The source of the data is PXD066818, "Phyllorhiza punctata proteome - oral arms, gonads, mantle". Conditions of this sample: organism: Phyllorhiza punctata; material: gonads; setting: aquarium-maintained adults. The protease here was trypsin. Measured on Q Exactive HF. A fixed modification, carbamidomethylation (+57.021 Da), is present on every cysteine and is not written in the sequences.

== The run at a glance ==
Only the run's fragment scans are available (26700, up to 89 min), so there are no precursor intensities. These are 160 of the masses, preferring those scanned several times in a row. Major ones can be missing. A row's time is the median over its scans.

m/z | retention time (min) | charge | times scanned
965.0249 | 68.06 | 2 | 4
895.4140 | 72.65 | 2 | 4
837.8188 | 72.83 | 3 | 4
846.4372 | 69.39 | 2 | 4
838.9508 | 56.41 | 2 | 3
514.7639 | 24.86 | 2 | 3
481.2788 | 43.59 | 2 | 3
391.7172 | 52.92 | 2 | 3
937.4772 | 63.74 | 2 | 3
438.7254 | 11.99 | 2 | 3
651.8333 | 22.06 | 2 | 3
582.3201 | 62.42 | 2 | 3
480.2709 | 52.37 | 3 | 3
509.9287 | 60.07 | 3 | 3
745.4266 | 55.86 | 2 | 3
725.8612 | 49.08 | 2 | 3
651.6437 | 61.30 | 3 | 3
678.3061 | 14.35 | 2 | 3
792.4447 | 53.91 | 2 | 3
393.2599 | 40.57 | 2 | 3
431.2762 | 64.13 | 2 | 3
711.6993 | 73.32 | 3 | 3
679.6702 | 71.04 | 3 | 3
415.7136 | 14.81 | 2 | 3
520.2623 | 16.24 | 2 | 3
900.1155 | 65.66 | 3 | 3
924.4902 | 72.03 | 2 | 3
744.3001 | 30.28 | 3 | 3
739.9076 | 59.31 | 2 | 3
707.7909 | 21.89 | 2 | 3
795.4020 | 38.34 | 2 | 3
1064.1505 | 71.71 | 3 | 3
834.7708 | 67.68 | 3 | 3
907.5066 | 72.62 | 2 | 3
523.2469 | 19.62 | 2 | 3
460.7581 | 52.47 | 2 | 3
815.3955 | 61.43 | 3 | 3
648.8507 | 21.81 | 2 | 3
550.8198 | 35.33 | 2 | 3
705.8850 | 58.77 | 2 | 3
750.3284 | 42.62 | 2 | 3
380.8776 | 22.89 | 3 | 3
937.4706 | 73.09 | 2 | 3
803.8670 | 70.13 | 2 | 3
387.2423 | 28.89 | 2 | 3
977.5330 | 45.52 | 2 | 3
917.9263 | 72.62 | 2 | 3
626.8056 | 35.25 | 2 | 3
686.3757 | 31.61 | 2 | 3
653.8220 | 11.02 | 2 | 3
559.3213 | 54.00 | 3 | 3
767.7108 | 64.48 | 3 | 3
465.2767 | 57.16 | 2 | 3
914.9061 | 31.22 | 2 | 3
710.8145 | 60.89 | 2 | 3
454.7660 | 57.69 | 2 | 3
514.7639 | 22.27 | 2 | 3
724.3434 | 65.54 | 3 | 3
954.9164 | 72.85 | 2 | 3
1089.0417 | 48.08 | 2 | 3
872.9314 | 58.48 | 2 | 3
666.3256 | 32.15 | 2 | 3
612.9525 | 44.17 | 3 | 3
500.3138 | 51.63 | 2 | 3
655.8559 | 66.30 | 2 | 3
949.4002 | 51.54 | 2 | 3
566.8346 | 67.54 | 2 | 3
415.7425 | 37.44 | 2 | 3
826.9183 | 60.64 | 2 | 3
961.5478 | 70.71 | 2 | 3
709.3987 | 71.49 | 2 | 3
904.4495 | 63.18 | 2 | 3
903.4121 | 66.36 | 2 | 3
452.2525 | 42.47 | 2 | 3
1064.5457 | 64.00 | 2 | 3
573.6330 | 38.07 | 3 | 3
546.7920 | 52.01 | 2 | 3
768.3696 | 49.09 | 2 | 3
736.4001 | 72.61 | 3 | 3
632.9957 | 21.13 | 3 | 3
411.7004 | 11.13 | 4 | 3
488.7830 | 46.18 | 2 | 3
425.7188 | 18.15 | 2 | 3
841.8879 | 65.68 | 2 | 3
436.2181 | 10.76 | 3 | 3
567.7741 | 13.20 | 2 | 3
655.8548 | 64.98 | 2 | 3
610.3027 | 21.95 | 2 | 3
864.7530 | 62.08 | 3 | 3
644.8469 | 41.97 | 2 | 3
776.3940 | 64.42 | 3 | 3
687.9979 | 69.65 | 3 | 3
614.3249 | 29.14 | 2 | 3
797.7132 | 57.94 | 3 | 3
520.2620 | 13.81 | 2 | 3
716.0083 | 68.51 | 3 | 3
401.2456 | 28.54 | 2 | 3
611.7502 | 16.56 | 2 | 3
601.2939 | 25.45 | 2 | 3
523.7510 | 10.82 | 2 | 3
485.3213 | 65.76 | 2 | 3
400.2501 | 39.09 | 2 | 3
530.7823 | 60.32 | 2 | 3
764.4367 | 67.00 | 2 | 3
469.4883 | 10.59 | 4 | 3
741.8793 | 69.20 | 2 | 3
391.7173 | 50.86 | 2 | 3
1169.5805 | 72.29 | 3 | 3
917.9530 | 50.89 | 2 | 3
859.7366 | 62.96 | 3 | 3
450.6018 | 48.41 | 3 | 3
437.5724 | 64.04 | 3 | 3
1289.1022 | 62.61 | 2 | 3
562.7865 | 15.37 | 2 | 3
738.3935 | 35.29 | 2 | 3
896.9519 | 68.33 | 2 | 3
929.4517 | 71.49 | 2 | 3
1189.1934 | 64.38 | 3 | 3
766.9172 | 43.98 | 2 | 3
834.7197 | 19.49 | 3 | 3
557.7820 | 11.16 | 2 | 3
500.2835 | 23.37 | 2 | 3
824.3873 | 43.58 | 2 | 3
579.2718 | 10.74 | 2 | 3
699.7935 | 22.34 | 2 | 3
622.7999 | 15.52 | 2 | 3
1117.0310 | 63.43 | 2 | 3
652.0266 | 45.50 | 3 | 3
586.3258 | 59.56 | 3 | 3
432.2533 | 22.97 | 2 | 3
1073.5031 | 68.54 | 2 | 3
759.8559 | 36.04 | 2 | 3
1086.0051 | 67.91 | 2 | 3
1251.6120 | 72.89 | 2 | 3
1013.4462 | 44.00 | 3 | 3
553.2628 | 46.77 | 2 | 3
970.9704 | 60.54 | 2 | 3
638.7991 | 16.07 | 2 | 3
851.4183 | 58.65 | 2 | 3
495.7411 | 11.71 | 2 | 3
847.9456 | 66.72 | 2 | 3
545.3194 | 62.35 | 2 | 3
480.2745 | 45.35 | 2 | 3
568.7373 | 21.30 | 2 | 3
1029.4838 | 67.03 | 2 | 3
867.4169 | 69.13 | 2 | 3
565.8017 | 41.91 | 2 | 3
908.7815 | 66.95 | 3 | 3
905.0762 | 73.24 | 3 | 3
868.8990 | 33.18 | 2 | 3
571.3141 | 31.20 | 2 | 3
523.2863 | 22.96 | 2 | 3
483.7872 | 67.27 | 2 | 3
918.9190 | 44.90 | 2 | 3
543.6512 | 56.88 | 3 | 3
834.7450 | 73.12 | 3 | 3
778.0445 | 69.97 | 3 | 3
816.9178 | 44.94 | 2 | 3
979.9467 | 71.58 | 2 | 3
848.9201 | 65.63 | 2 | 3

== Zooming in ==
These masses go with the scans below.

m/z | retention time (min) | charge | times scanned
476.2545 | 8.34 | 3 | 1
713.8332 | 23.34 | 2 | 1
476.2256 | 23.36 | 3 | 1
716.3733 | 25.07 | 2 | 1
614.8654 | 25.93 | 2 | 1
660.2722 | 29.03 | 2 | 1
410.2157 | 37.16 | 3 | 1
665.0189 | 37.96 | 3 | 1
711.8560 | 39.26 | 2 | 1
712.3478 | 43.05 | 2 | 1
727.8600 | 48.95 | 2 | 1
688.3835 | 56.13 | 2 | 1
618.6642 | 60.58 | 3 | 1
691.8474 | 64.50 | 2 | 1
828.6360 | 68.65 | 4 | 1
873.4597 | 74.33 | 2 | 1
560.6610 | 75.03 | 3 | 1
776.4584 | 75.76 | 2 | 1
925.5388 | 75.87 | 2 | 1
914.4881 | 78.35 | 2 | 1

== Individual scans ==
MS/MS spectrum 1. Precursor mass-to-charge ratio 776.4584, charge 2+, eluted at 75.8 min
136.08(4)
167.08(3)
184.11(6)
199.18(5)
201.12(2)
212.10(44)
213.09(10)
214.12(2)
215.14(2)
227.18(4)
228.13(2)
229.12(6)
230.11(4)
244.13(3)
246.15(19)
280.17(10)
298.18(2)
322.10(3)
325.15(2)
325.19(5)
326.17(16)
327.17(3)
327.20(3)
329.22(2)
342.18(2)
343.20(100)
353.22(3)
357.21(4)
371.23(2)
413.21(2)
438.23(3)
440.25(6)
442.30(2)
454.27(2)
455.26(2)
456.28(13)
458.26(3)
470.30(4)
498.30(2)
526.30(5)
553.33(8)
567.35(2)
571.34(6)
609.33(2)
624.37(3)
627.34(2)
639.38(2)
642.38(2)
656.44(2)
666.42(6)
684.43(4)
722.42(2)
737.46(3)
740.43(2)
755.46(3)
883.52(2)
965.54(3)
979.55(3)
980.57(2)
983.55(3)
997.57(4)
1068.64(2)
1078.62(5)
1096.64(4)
Assignment: LLSGVTIAQGGVLPNI (confidence 0.99)
Interpreted peaks:
int. PN-CO 184.11
a2 199.18
int. LS 201.12
int. PN 212.10
int. GGV 214.12
int. TI 215.14
b2 227.18
y2-H2O 228.13
y2-NH3 229.12
int. SGV 244.13
y2 246.15
y3-H2O 325.19
y3-NH3 326.17
int. GGVL 327.20
int. QGGV 342.18
y3 343.20
b4-H2O 353.22
int. LSGV 357.21
b4 371.23
a5 442.30
y4 456.28
b5 470.30
b6-H2O 553.33
b6 571.34
b7-H2O 666.42
b7 684.43
b8-H2O 737.46
b8 755.46
b9 883.52
b11-H2O 979.55
b11 997.57
a12 1068.64
b12-H2O 1078.62
b12 1096.64

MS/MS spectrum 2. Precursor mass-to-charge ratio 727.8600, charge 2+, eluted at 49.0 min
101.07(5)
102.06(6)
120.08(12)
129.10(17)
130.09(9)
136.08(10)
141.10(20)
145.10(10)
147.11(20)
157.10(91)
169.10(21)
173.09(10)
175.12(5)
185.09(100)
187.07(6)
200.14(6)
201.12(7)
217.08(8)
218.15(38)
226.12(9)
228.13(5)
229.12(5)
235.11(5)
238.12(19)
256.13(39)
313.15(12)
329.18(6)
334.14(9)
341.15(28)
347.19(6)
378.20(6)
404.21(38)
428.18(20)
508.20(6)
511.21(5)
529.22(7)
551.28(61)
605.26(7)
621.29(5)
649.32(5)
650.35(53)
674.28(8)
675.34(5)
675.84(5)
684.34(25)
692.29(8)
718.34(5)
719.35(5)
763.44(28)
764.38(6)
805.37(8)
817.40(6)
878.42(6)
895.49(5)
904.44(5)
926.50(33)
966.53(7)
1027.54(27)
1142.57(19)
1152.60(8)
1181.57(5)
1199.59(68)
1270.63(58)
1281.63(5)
Assignment: SPASDAYIVFGEAK (confidence 0.99)
Interpreted peaks:
imm E 102.06
imm F 120.08
y1-H2O 129.10
y1-NH3 130.09
imm Y 136.08
int. PA-CO 141.10
y1 147.11
a2 157.10
int. PA 169.10
b2 185.09
int. DA 187.07
y2-H2O 200.14
y2-NH3 201.12
y2 218.15
a3 228.13
int. AY 235.11
b3-H2O 238.12
b3 256.13
y3-H2O 329.18
int. FGE 334.14
y3 347.19
y4 404.21
b6-H2O 511.21
b6 529.22
y5 551.28
int. PASDAY 605.26
y6 650.35
b7-H2O 674.28
y13-H2O++ 675.34
y13-H2O++ iso1 675.84
y13++ 684.34
b7 692.29
p-NH3++ 719.35
y7 763.44
b8 805.37
b9 904.44
y8 926.50
y11-H2O 1181.57
y11 1199.59
y12 1270.63

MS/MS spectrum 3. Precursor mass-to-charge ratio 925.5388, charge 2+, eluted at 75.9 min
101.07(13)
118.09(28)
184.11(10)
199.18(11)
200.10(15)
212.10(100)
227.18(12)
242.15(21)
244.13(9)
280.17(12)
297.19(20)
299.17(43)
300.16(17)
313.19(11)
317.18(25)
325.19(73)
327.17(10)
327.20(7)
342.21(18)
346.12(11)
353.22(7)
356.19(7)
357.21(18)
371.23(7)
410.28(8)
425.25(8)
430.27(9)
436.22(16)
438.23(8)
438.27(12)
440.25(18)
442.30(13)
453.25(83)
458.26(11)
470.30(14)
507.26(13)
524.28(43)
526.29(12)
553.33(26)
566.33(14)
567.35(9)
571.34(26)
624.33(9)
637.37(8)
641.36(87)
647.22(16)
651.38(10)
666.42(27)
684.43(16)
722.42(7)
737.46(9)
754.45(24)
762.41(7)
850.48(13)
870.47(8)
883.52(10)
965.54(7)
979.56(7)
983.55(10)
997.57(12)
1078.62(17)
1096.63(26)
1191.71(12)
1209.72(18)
Against scan 1, this peptide measures about 298.16 Da heavier. The peaks in common include scan 1's b2, b4, b5, b6, b7, b9, b11 and b12. Shifted by that mass: that scan's y3 to 641.36 (y6 here), y4 to 754.45 (y7 here).
Assignment: LLSGVTIAQGGVLPNIQAV (confidence 0.99)
Interpreted peaks:
imm Q 101.07
y1 118.09
a2 199.18
b2 227.18
int. SGV 244.13
y3-H2O 299.17
y3-NH3 300.16
int. IAQ 313.19
y3 317.18
int. LPN 325.19
int. GGVL 327.20
b4-H2O 353.22
int. NIQ 356.19
int. LSGV 357.21
b4 371.23
y4 430.27
int. LPNI 438.27
a5 442.30
int. PNIQ 453.25
b5 470.30
int. PNIQA 524.28
b6-H2O 553.33
b6 571.34
y6-NH3 624.33
y6 641.36
b7-H2O 666.42
b7 684.43
b8-H2O 737.46
y7 754.45
b9 883.52
b11-H2O 979.56
b11 997.57
b12-H2O 1078.62
b12 1096.63
b13-H2O 1191.71
b13 1209.72

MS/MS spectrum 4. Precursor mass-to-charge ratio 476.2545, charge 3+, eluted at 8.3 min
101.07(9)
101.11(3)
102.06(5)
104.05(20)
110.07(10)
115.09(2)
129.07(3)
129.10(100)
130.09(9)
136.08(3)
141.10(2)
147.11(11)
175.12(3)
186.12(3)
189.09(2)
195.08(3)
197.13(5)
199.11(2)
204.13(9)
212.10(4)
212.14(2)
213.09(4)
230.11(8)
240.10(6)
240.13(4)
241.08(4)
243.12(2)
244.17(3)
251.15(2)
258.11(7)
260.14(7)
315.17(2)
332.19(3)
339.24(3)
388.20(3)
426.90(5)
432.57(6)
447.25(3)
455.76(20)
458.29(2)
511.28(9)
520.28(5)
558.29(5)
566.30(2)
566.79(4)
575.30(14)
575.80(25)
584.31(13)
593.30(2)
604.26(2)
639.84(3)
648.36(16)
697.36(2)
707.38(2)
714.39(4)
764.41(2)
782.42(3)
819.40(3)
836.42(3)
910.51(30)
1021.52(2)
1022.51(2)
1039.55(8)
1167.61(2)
Assignment: MKQEPVKPQEGR (confidence 0.99)
Interpreted peaks:
imm Q 101.07
imm K 101.11
imm E 102.06
imm M 104.05
y1 175.12
int. PV 197.13
int. QE-CO 230.11
int. QE-H2O 240.10
b2-NH3 243.12
int. QE 258.11
b2 260.14
b3 388.20
y11+++ 432.57
y8-NH3++ 447.25
y8++ 455.76
y9-H2O++ 511.28
y9++ 520.28
y10-H2O++ 575.30
y10-NH3++ 575.80
y10++ 584.31
y11-NH3++ 639.84
y11++ 648.36
y6-NH3 697.36
y6 714.39
y8 910.51
y9 1039.55
y10 1167.61

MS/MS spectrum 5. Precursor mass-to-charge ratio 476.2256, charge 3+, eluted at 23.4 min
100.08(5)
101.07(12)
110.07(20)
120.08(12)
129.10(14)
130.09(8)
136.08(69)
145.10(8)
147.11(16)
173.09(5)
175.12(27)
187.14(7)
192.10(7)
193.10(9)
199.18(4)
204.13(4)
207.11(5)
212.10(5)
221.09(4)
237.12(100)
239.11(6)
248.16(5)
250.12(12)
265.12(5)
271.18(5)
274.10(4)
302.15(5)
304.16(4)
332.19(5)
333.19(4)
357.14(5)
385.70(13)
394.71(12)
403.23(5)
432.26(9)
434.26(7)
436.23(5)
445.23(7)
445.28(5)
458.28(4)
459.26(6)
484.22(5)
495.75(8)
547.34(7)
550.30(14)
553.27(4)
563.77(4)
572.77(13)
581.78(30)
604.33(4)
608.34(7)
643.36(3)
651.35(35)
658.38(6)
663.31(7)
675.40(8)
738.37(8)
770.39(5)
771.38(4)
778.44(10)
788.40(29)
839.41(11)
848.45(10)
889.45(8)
Assignment: TYGDTTHTFVER (confidence 0.99)
Interpreted peaks:
imm H 110.07
imm F 120.08
imm Y 136.08
y1 175.12
int. YG-CO 193.10
int. YG 221.09
a2 237.12
int. TH 239.11
b2 265.12
int. GDT 274.10
y2 304.16
y6-H2O++ 385.70
y6++ 394.71
y3 403.23
y7-H2O++ 436.23
y7++ 445.23
y8++ 495.75
y4 550.30
y9++ 553.27
y10-H2O++ 572.77
y10++ 581.78
y5 651.35
y11++ 663.31
y6-H2O 770.39
y6-NH3 771.38
y6 788.40
y7 889.45

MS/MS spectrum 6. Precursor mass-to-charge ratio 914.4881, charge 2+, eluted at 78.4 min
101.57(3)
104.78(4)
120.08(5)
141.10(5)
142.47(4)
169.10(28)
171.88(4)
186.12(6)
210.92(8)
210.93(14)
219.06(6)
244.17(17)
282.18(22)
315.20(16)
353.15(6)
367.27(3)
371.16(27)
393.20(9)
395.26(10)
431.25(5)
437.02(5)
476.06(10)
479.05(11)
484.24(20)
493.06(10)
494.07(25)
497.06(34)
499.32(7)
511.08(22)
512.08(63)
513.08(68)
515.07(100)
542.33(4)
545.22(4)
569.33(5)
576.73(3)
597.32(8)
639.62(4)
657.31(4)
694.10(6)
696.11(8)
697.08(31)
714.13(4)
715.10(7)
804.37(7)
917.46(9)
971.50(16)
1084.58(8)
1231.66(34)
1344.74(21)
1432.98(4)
Assignment: N[Deamidated]SPAIIFIDEIDAIAPK (confidence 0.50); else N[Deamidated]SPAIIFIDELDAIAPK (confidence 0.50)
Mass alone cannot separate the I and L versions.
Interpreted peaks, assuming the first:
imm F 120.08
y2 244.17
int. PAI 282.18
y3 315.20
b4-H2O 353.15
b4 371.16
int. PAII 395.26
b5 484.24
y5 499.32
int. PAIIF 542.33
a6 569.33
b6 597.32
y9 971.50
y10 1084.58
y11 1231.66
y12 1344.74

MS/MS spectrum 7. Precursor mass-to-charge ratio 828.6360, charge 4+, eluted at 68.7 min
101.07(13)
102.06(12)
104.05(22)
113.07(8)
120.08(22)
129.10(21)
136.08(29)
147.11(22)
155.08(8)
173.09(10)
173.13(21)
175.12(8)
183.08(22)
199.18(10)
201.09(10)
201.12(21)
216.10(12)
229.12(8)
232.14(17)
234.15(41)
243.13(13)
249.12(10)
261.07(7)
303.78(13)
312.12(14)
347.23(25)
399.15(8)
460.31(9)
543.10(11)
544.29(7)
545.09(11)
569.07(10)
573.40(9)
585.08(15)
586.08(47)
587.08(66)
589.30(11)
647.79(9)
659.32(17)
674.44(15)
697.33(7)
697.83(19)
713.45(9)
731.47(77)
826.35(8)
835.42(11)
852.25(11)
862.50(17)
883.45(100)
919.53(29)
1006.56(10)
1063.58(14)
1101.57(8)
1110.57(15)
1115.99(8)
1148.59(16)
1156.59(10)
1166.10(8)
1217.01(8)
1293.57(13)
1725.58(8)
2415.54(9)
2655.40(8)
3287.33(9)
Assignment: EAESCDCLQGFQLTHSLGGGTGSGMGTLLISK (confidence 0.90)
Interpreted peaks:
imm Q 101.07
a1 102.06
imm M 104.05
imm F 120.08
y1-H2O 129.10
y1 147.11
a2 173.09
b2-H2O 183.08
b2 201.09
int. GGT 216.10
y2 234.15
b3-H2O 312.12
y3 347.23
b4-H2O 399.15
y4 460.31
y5 573.40
y6 674.44
y7-H2O 713.45
y7 731.47
b7 852.25
y8 862.50
y9 919.53
y10 1006.56
y11 1063.58
y23-NH3++ 1101.57
b21-H2O++ 1115.99
b24-NH3++ 1217.01

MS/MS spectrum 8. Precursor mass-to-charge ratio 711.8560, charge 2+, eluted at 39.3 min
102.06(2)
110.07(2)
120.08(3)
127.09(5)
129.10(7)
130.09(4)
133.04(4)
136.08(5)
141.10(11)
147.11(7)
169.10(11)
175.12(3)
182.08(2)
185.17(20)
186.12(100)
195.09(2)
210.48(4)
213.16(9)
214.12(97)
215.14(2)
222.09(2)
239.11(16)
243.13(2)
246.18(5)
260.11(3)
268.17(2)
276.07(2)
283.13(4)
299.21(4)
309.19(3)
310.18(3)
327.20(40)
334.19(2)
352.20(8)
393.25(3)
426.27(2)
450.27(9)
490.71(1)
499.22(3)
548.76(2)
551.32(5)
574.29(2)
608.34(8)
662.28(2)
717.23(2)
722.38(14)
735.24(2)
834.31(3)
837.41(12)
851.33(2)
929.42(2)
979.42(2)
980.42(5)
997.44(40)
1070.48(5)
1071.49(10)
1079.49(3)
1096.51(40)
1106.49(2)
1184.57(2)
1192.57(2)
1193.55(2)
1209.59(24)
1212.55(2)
Assignment: NVIVCDNGTGFVK (confidence 0.99)
Interpreted peaks:
imm F 120.08
y1-H2O 129.10
y1-NH3 130.09
imm C(cam) 133.04
y1 147.11
int. VI-CO 185.17
a2 186.12
int. VI 213.16
b2 214.12
y2 246.18
int. VC 260.11
int. CD 276.07
a3 299.21
b3-H2O 309.19
b3-NH3 310.18
b3 327.20
y3 393.25
b4 426.27
y4 450.27
y9-NH3++ 490.71
y9++ 499.22
y10++ 548.76
y5 551.32
y6 608.34
y7 722.38
y8 837.41
y9-H2O 979.42
y9-NH3 980.42
y9 997.44
y10-NH3 1079.49
y10 1096.51
y11-NH3 1192.57
y11 1209.59

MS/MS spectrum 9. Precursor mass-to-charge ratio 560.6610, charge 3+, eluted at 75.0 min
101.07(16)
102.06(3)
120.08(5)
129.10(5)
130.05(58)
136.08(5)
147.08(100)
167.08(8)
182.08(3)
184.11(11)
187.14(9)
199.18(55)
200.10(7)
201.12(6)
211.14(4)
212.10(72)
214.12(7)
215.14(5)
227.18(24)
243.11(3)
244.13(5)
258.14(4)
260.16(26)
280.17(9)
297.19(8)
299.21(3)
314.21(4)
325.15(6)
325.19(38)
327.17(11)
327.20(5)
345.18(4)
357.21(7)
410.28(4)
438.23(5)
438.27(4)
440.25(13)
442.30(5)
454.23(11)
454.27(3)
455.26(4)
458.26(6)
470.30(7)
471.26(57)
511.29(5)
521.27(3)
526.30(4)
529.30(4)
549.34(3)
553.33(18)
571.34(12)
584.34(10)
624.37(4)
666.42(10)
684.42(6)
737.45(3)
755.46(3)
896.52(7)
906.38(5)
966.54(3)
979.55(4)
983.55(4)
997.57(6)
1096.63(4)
Compared with scan 1, the neutral mass is about 128.06 Da heavier. Recurring here: scan 1's b2, b5, b6, b7, b8, b11 and b12. Shifted by that mass: scan 1's y3 to 471.26 (y4 here), y4 to 584.34 (y5 here).
Assignment: LLSGVTIAQGGVLPNIQ (confidence 0.99)
Interpreted peaks:
imm Q 101.07
y1-NH3 130.05
y1 147.08
int. PN-CO 184.11
int. TI-CO 187.14
a2 199.18
int. AQ 200.10
int. LS 201.12
int. LP 211.14
int. PN 212.10
int. GGV 214.12
int. TI 215.14
b2 227.18
int. QGG 243.11
int. SGV 244.13
int. LSG 258.14
y2 260.16
b3 314.21
int. LPN 325.19
int. GGVL 327.20
int. SGVT 345.18
int. LSGV 357.21
int. LPNI 438.27
a5 442.30
y4-NH3 454.23
b5 470.30
y4 471.26
b6-H2O 553.33
b6 571.34
y5 584.34
b7-H2O 666.42
b7 684.42
b8-H2O 737.45
b8 755.46
b11-H2O 979.55
b11 997.57
b12 1096.63

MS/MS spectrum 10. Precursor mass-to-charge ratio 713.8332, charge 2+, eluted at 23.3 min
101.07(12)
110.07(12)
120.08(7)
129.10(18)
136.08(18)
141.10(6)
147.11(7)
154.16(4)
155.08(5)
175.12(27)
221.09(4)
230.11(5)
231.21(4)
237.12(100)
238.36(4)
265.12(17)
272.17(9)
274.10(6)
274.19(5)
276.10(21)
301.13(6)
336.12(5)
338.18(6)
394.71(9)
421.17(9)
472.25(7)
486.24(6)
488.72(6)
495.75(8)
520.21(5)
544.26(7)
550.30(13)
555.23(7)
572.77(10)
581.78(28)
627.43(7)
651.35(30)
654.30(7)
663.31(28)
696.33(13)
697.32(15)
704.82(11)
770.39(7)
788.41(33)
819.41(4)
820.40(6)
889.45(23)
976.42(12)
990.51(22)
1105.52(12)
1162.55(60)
The same neutral mass as scan 5, at another charge and at about the same time. The peaks in common include scan 5's y4, y5, y6, y6++, y7, y8++, y10++ and y11++.
Assignment: TYGDTTHTFVER (confidence 0.99)
Interpreted peaks:
imm H 110.07
imm F 120.08
imm Y 136.08
y1 175.12
int. YG 221.09
a2 237.12
b2 265.12
int. GDT 274.10
int. YGD 336.12
y6++ 394.71
y8++ 495.75
b5-H2O 520.21
y9-H2O++ 544.26
y4 550.30
y10-H2O++ 572.77
y10++ 581.78
y5 651.35
y11-H2O++ 654.30
y11++ 663.31
p-H2O++ 704.82
y6-H2O 770.39
y6 788.41
y7 889.45
y8 990.51
y9 1105.52
y10 1162.55

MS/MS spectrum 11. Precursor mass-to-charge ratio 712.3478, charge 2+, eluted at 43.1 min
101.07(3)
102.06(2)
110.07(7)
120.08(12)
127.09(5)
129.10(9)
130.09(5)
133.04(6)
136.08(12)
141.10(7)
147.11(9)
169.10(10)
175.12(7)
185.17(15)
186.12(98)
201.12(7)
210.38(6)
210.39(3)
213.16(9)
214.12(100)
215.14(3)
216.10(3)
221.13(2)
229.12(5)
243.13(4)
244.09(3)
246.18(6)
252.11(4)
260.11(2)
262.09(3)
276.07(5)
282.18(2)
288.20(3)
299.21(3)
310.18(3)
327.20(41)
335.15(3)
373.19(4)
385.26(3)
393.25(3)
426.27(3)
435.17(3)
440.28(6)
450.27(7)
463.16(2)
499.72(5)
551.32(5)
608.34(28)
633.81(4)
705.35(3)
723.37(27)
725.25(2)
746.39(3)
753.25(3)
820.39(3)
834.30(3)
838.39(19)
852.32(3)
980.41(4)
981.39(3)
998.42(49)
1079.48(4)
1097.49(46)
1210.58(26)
Against scan 8, this peptide measures about 0.98 Da heavier. The peaks in common include scan 8's b3, b4, y1, y2, y3, y4, y5 and y6. Moved by the same mass, divided by the ion's charge: scan 8's y7 to 723.37, y8 to 838.39, y9 to 998.42, y9++ to 499.72, y10 to 1097.49.
Assignment: NVIVCDN[Deamidated]GTGFVK (confidence 0.99)
Interpreted peaks:
imm F 120.08
y1-H2O 129.10
y1-NH3 130.09
imm C(cam) 133.04
y1 147.11
int. VI-CO 185.17
a2 186.12
int. VI 213.16
b2 214.12
int. GTG 216.10
y2 246.18
int. VC 260.11
int. CD 276.07
a3 299.21
b3-NH3 310.18
b3 327.20
int. IVC 373.19
y3 393.25
b4 426.27
y4 450.27
y9++ 499.72
y5 551.32
y6 608.34
y7-H2O 705.35
y7 723.37
y8 838.39
y9-H2O 980.41
y9-NH3 981.39
y9 998.42
y10-H2O 1079.48
y10 1097.49
y11 1210.58

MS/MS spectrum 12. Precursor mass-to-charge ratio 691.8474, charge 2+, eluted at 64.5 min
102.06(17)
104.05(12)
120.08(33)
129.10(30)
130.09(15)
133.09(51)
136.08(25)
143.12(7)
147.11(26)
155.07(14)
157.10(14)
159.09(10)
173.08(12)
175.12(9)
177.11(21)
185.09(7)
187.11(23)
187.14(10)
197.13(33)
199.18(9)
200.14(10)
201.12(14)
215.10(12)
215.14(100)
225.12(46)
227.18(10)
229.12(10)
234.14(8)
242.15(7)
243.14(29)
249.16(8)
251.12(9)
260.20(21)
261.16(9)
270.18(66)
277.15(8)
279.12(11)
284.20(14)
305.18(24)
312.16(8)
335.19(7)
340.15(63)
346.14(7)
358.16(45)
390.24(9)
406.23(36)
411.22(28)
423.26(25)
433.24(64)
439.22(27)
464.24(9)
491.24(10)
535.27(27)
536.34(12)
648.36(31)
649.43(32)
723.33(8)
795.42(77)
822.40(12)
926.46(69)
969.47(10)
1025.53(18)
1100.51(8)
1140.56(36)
Assignment: ELN[Deamidated]VMFIETSAK (confidence 0.99)
Interpreted peaks:
a1 102.06
imm M 104.05
imm F 120.08
y1-H2O 129.10
y1-NH3 130.09
y1 147.11
int. N[Deamidated]V-CO 187.11
y2-H2O 200.14
y2-NH3 201.12
int. N[Deamidated]V 215.10
a2 215.14
b2-H2O 225.12
int. LN[Deamidated] 229.12
b2 243.14
int. MF-CO 251.12
int. FI 261.16
int. MF 279.12
y3 305.18
b3-H2O 340.15
int. N[Deamidated]VM 346.14
b3 358.16
y4 406.23
b4-H2O 439.22
y5 535.27
y6 648.36
y7 795.42
y8 926.46
y9 1025.53
y10 1140.56

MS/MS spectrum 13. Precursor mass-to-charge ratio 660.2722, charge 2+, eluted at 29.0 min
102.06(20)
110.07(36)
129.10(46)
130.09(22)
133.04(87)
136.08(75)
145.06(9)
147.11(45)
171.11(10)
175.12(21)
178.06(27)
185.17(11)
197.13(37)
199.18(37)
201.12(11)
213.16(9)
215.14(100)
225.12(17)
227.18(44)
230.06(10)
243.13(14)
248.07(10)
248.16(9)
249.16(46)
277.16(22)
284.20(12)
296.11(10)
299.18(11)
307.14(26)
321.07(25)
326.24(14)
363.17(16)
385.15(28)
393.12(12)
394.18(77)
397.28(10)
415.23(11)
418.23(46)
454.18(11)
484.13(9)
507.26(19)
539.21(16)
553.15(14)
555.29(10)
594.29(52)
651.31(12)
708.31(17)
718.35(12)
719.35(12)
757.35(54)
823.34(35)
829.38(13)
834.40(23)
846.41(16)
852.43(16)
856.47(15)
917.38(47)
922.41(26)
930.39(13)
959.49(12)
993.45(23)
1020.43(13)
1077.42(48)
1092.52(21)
Assignment: EICCYSISCK (confidence 0.99)
Interpreted peaks:
a1 102.06
y1-H2O 129.10
y1-NH3 130.09
imm C(cam) 133.04
imm Y 136.08
y1 147.11
int. SI 201.12
a2 215.14
b2-H2O 225.12
int. SC-H2O 230.06
b2 243.13
int. SC 248.07
y2 307.14
int. CC 321.07
b3-H2O 385.15
y3 394.18
int. CCY 484.13
y4 507.26
y8++ 539.21
y5 594.29
y6 757.35
y7 917.38
y8 1077.42

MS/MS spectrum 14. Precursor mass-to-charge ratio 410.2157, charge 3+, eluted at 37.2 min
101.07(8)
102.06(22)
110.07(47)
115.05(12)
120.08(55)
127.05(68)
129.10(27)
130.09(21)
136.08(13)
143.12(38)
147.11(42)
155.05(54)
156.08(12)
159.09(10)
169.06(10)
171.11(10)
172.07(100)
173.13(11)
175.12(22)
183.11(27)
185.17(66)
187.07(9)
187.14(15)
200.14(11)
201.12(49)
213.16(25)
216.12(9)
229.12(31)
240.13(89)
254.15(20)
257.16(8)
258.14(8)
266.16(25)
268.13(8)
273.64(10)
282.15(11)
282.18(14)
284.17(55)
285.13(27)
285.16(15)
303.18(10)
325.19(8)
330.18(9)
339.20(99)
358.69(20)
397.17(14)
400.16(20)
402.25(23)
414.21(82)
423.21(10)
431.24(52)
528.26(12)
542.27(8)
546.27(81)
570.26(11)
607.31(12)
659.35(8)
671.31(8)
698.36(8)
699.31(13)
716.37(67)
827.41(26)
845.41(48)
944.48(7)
Assignment: GNLVEGIDFHK (confidence 0.99)
Interpreted peaks:
imm E 102.06
imm H 110.07
imm F 120.08
y1-H2O 129.10
y1-NH3 130.09
int. GI-CO 143.12
y1 147.11
b2-NH3 155.05
int. EG-H2O 169.06
int. GI 171.11
b2 172.07
int. LV-CO 185.17
int. EG 187.07
int. VE-CO 201.12
int. LV 213.16
y3++ 216.12
int. VE 229.12
a3 257.16
y2-H2O 266.16
b3-NH3 268.13
y4++ 273.64
y2 284.17
int. FH 285.13
b3 285.16
y5++ 330.18
y6++ 358.69
int. DFH 400.16
y7++ 423.21
y3 431.24
y4-H2O 528.26
y4 546.27
y5 659.35
y6-H2O 698.36
y6 716.37
y7-H2O 827.41
y7 845.41
y8 944.48

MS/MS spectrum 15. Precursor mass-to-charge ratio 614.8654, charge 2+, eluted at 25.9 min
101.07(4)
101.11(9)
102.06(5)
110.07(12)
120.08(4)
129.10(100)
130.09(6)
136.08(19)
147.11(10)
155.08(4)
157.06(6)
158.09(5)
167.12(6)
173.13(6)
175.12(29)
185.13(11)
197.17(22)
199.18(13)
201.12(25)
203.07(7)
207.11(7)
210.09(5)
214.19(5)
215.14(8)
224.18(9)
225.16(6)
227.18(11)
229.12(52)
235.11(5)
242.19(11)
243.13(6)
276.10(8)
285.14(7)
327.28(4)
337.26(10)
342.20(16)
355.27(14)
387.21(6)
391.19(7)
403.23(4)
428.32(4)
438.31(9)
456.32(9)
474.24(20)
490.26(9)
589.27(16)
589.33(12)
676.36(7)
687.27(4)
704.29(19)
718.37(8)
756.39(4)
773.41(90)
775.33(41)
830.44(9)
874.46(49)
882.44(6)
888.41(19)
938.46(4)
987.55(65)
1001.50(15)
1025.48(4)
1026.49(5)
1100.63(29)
Assignment: KLITPSVVSER (confidence 0.99)
Interpreted peaks:
a1 101.11
imm E 102.06
y1-NH3 158.09
y1 175.12
int. LI-CO 199.18
a2 214.19
int. IT 215.14
b2-H2O 224.18
b2-NH3 225.16
int. LI 227.18
b2 242.19
a3 327.28
b3-H2O 337.26
b3 355.27
y7++ 387.21
y3 391.19
a4 428.32
b4-H2O 438.31
b4 456.32
y4 490.26
y5 589.33
y6 676.36
y7-NH3 756.39
y7 773.41
y8 874.46
y9 987.55
y10 1100.63

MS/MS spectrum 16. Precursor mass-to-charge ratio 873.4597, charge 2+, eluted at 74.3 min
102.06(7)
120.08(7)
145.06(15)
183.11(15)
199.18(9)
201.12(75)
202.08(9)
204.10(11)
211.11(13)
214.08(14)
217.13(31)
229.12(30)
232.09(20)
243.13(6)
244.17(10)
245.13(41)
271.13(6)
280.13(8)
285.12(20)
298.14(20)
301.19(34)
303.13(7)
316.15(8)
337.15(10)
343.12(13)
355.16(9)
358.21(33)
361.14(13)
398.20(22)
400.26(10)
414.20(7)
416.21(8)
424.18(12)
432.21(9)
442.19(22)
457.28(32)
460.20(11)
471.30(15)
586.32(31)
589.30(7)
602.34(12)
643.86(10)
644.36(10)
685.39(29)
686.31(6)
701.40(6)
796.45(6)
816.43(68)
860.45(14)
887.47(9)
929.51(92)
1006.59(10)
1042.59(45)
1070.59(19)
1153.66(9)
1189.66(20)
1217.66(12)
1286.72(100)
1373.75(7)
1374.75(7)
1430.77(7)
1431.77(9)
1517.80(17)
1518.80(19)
Assignment: AM[Oxidation]LGRVVDAMGVPIDGK at M+1 (confidence 0.35); else something else (confidence 0.65)
Interpreted peaks:
b6 644.36
y7 685.39
y8 816.43
y9 887.47

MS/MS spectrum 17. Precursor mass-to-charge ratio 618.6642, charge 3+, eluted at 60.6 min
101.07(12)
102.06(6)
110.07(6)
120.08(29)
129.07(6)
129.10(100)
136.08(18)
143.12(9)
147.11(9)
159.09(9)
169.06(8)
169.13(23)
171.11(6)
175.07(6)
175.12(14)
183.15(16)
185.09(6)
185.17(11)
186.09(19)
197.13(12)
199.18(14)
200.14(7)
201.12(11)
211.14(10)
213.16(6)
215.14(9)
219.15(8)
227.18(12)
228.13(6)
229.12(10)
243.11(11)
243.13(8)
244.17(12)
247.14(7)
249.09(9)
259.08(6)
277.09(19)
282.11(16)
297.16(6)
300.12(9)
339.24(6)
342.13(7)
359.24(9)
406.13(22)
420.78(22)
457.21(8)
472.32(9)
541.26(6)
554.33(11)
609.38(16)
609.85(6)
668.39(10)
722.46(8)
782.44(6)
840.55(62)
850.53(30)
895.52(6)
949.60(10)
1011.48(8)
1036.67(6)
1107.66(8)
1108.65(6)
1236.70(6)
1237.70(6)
Assignment: M[Oxidation]EEIVEGTVGALHILAR (confidence 0.99)
Interpreted peaks:
imm E 102.06
imm H 110.07
y1 175.12
int. VGA 228.13
a2 249.09
b2-H2O 259.08
b2 277.09
b3-CH4SO 342.13
y3 359.24
b3 406.13
y4 472.32
y11++ 554.33
y5 609.38
y12-H2O++ 609.85
y13++ 668.39
y6 722.46
y8 850.53
y9 949.60
y11 1107.66
y12 1236.70
y12 iso1 1237.70

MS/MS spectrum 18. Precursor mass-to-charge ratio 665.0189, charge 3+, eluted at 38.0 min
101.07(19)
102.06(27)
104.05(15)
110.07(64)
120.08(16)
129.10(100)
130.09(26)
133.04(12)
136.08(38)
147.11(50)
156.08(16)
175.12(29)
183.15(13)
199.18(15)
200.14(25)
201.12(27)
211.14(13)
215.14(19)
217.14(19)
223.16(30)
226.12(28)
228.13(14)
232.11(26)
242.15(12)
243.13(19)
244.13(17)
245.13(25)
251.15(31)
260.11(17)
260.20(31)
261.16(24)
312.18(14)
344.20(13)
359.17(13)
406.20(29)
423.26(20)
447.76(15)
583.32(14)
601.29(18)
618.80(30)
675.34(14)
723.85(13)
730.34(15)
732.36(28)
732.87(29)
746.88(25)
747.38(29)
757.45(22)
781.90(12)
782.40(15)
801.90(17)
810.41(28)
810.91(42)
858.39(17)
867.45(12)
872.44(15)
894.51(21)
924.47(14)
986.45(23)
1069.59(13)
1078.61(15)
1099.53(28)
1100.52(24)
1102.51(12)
Assignment: RSDLEEQQLHLNVGLNK (confidence 0.99)
Interpreted peaks:
imm Q 101.07
imm E 102.06
imm H 110.07
y1-H2O 129.10
y1-NH3 130.09
y1 147.11
y2-NH3 244.13
y2 261.16
b3 359.17
y8++ 447.76
b5 601.29
b10++ 618.80
b11++ 675.34
b12-NH3++ 723.85
b6 730.34
b12++ 732.36
b12++ iso1 732.87
y7 757.45
b13++ 781.90
b13++ iso1 782.40
b14-NH3++ 801.90
b14++ 810.41
b14++ iso1 810.91
b7 858.39
y8 894.51
b8 986.45
b9 1099.53

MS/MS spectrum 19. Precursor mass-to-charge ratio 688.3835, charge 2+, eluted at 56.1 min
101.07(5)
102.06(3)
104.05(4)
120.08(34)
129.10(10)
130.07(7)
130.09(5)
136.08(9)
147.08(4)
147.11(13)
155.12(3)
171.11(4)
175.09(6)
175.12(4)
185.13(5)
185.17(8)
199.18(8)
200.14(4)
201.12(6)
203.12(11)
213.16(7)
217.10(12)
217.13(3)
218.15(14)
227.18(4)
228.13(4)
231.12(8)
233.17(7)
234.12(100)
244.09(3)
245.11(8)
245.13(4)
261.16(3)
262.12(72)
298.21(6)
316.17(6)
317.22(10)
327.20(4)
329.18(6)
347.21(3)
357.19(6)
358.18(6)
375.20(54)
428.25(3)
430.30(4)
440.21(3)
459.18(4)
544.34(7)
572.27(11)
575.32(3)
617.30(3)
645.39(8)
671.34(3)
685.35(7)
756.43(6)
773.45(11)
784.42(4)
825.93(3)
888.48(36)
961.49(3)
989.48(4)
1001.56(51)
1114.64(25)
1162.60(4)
Assignment: not identified

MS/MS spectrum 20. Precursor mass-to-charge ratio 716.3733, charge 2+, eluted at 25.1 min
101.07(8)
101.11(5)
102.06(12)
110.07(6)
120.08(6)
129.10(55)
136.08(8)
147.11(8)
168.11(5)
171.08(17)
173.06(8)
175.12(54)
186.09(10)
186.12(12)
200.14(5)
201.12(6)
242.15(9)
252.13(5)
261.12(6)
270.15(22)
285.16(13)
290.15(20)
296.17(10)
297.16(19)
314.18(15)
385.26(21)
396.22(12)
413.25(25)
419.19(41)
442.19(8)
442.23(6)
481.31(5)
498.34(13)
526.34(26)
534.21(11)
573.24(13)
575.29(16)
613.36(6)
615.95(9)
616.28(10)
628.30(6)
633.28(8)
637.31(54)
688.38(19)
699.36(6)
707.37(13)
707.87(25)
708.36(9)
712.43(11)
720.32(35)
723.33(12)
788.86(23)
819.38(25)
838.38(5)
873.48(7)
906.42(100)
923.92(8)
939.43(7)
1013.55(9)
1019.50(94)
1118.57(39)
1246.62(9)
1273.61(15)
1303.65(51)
Assignment: KGQVLSVTVDEEQ (confidence 0.98)
Interpreted peaks:
imm Q 101.07
a1 101.11
imm E 102.06
b2-H2O 168.11
int. GQ 186.09
b2 186.12
int. LS 201.12
int. GQV 285.16
b3-H2O 296.17
b3-NH3 297.16
b3 314.18
a4 385.26
b4-NH3 396.22
b4 413.25
a5 498.34
b5 526.34
b6 613.36
p-H2O++ 707.37
p-NH3++ 707.87
b7 712.43
y6 720.32
y7 819.38
y8 906.42
y9 1019.50
y10 1118.57
y11 1246.62
y12 1303.65

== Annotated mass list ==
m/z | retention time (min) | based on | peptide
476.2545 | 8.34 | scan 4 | MKQEPVKPQEGR
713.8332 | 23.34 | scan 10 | TYGDTTHTFVER
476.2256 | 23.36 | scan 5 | TYGDTTHTFVER
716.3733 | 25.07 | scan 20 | KGQVLSVTVDEEQ
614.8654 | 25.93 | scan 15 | KLITPSVVSER
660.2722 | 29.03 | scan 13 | EICCYSISCK
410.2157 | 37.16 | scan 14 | GNLVEGIDFHK
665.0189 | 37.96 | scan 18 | RSDLEEQQLHLNVGLNK
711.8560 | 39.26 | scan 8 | NVIVCDNGTGFVK
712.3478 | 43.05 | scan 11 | NVIVCDN[Deamidated]GTGFVK
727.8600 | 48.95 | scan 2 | SPASDAYIVFGEAK
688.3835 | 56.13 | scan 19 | unknown
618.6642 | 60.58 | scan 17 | M[Oxidation]EEIVEGTVGALHILAR
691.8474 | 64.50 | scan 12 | ELN[Deamidated]VMFIETSAK
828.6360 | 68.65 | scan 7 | EAESCDCLQGFQLTHSLGGGTGSGMGTLLISK
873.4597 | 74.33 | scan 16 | AM[Oxidation]LGRVVDAMGVPIDGK at M+1 (only a guess)
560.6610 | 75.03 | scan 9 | LLSGVTIAQGGVLPNIQ
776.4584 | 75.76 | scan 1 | LLSGVTIAQGGVLPNI
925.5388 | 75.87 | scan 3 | LLSGVTIAQGGVLPNIQAV
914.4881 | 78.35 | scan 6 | N[Deamidated]SPAIIFIDEIDAIAPK (I or L uncertain)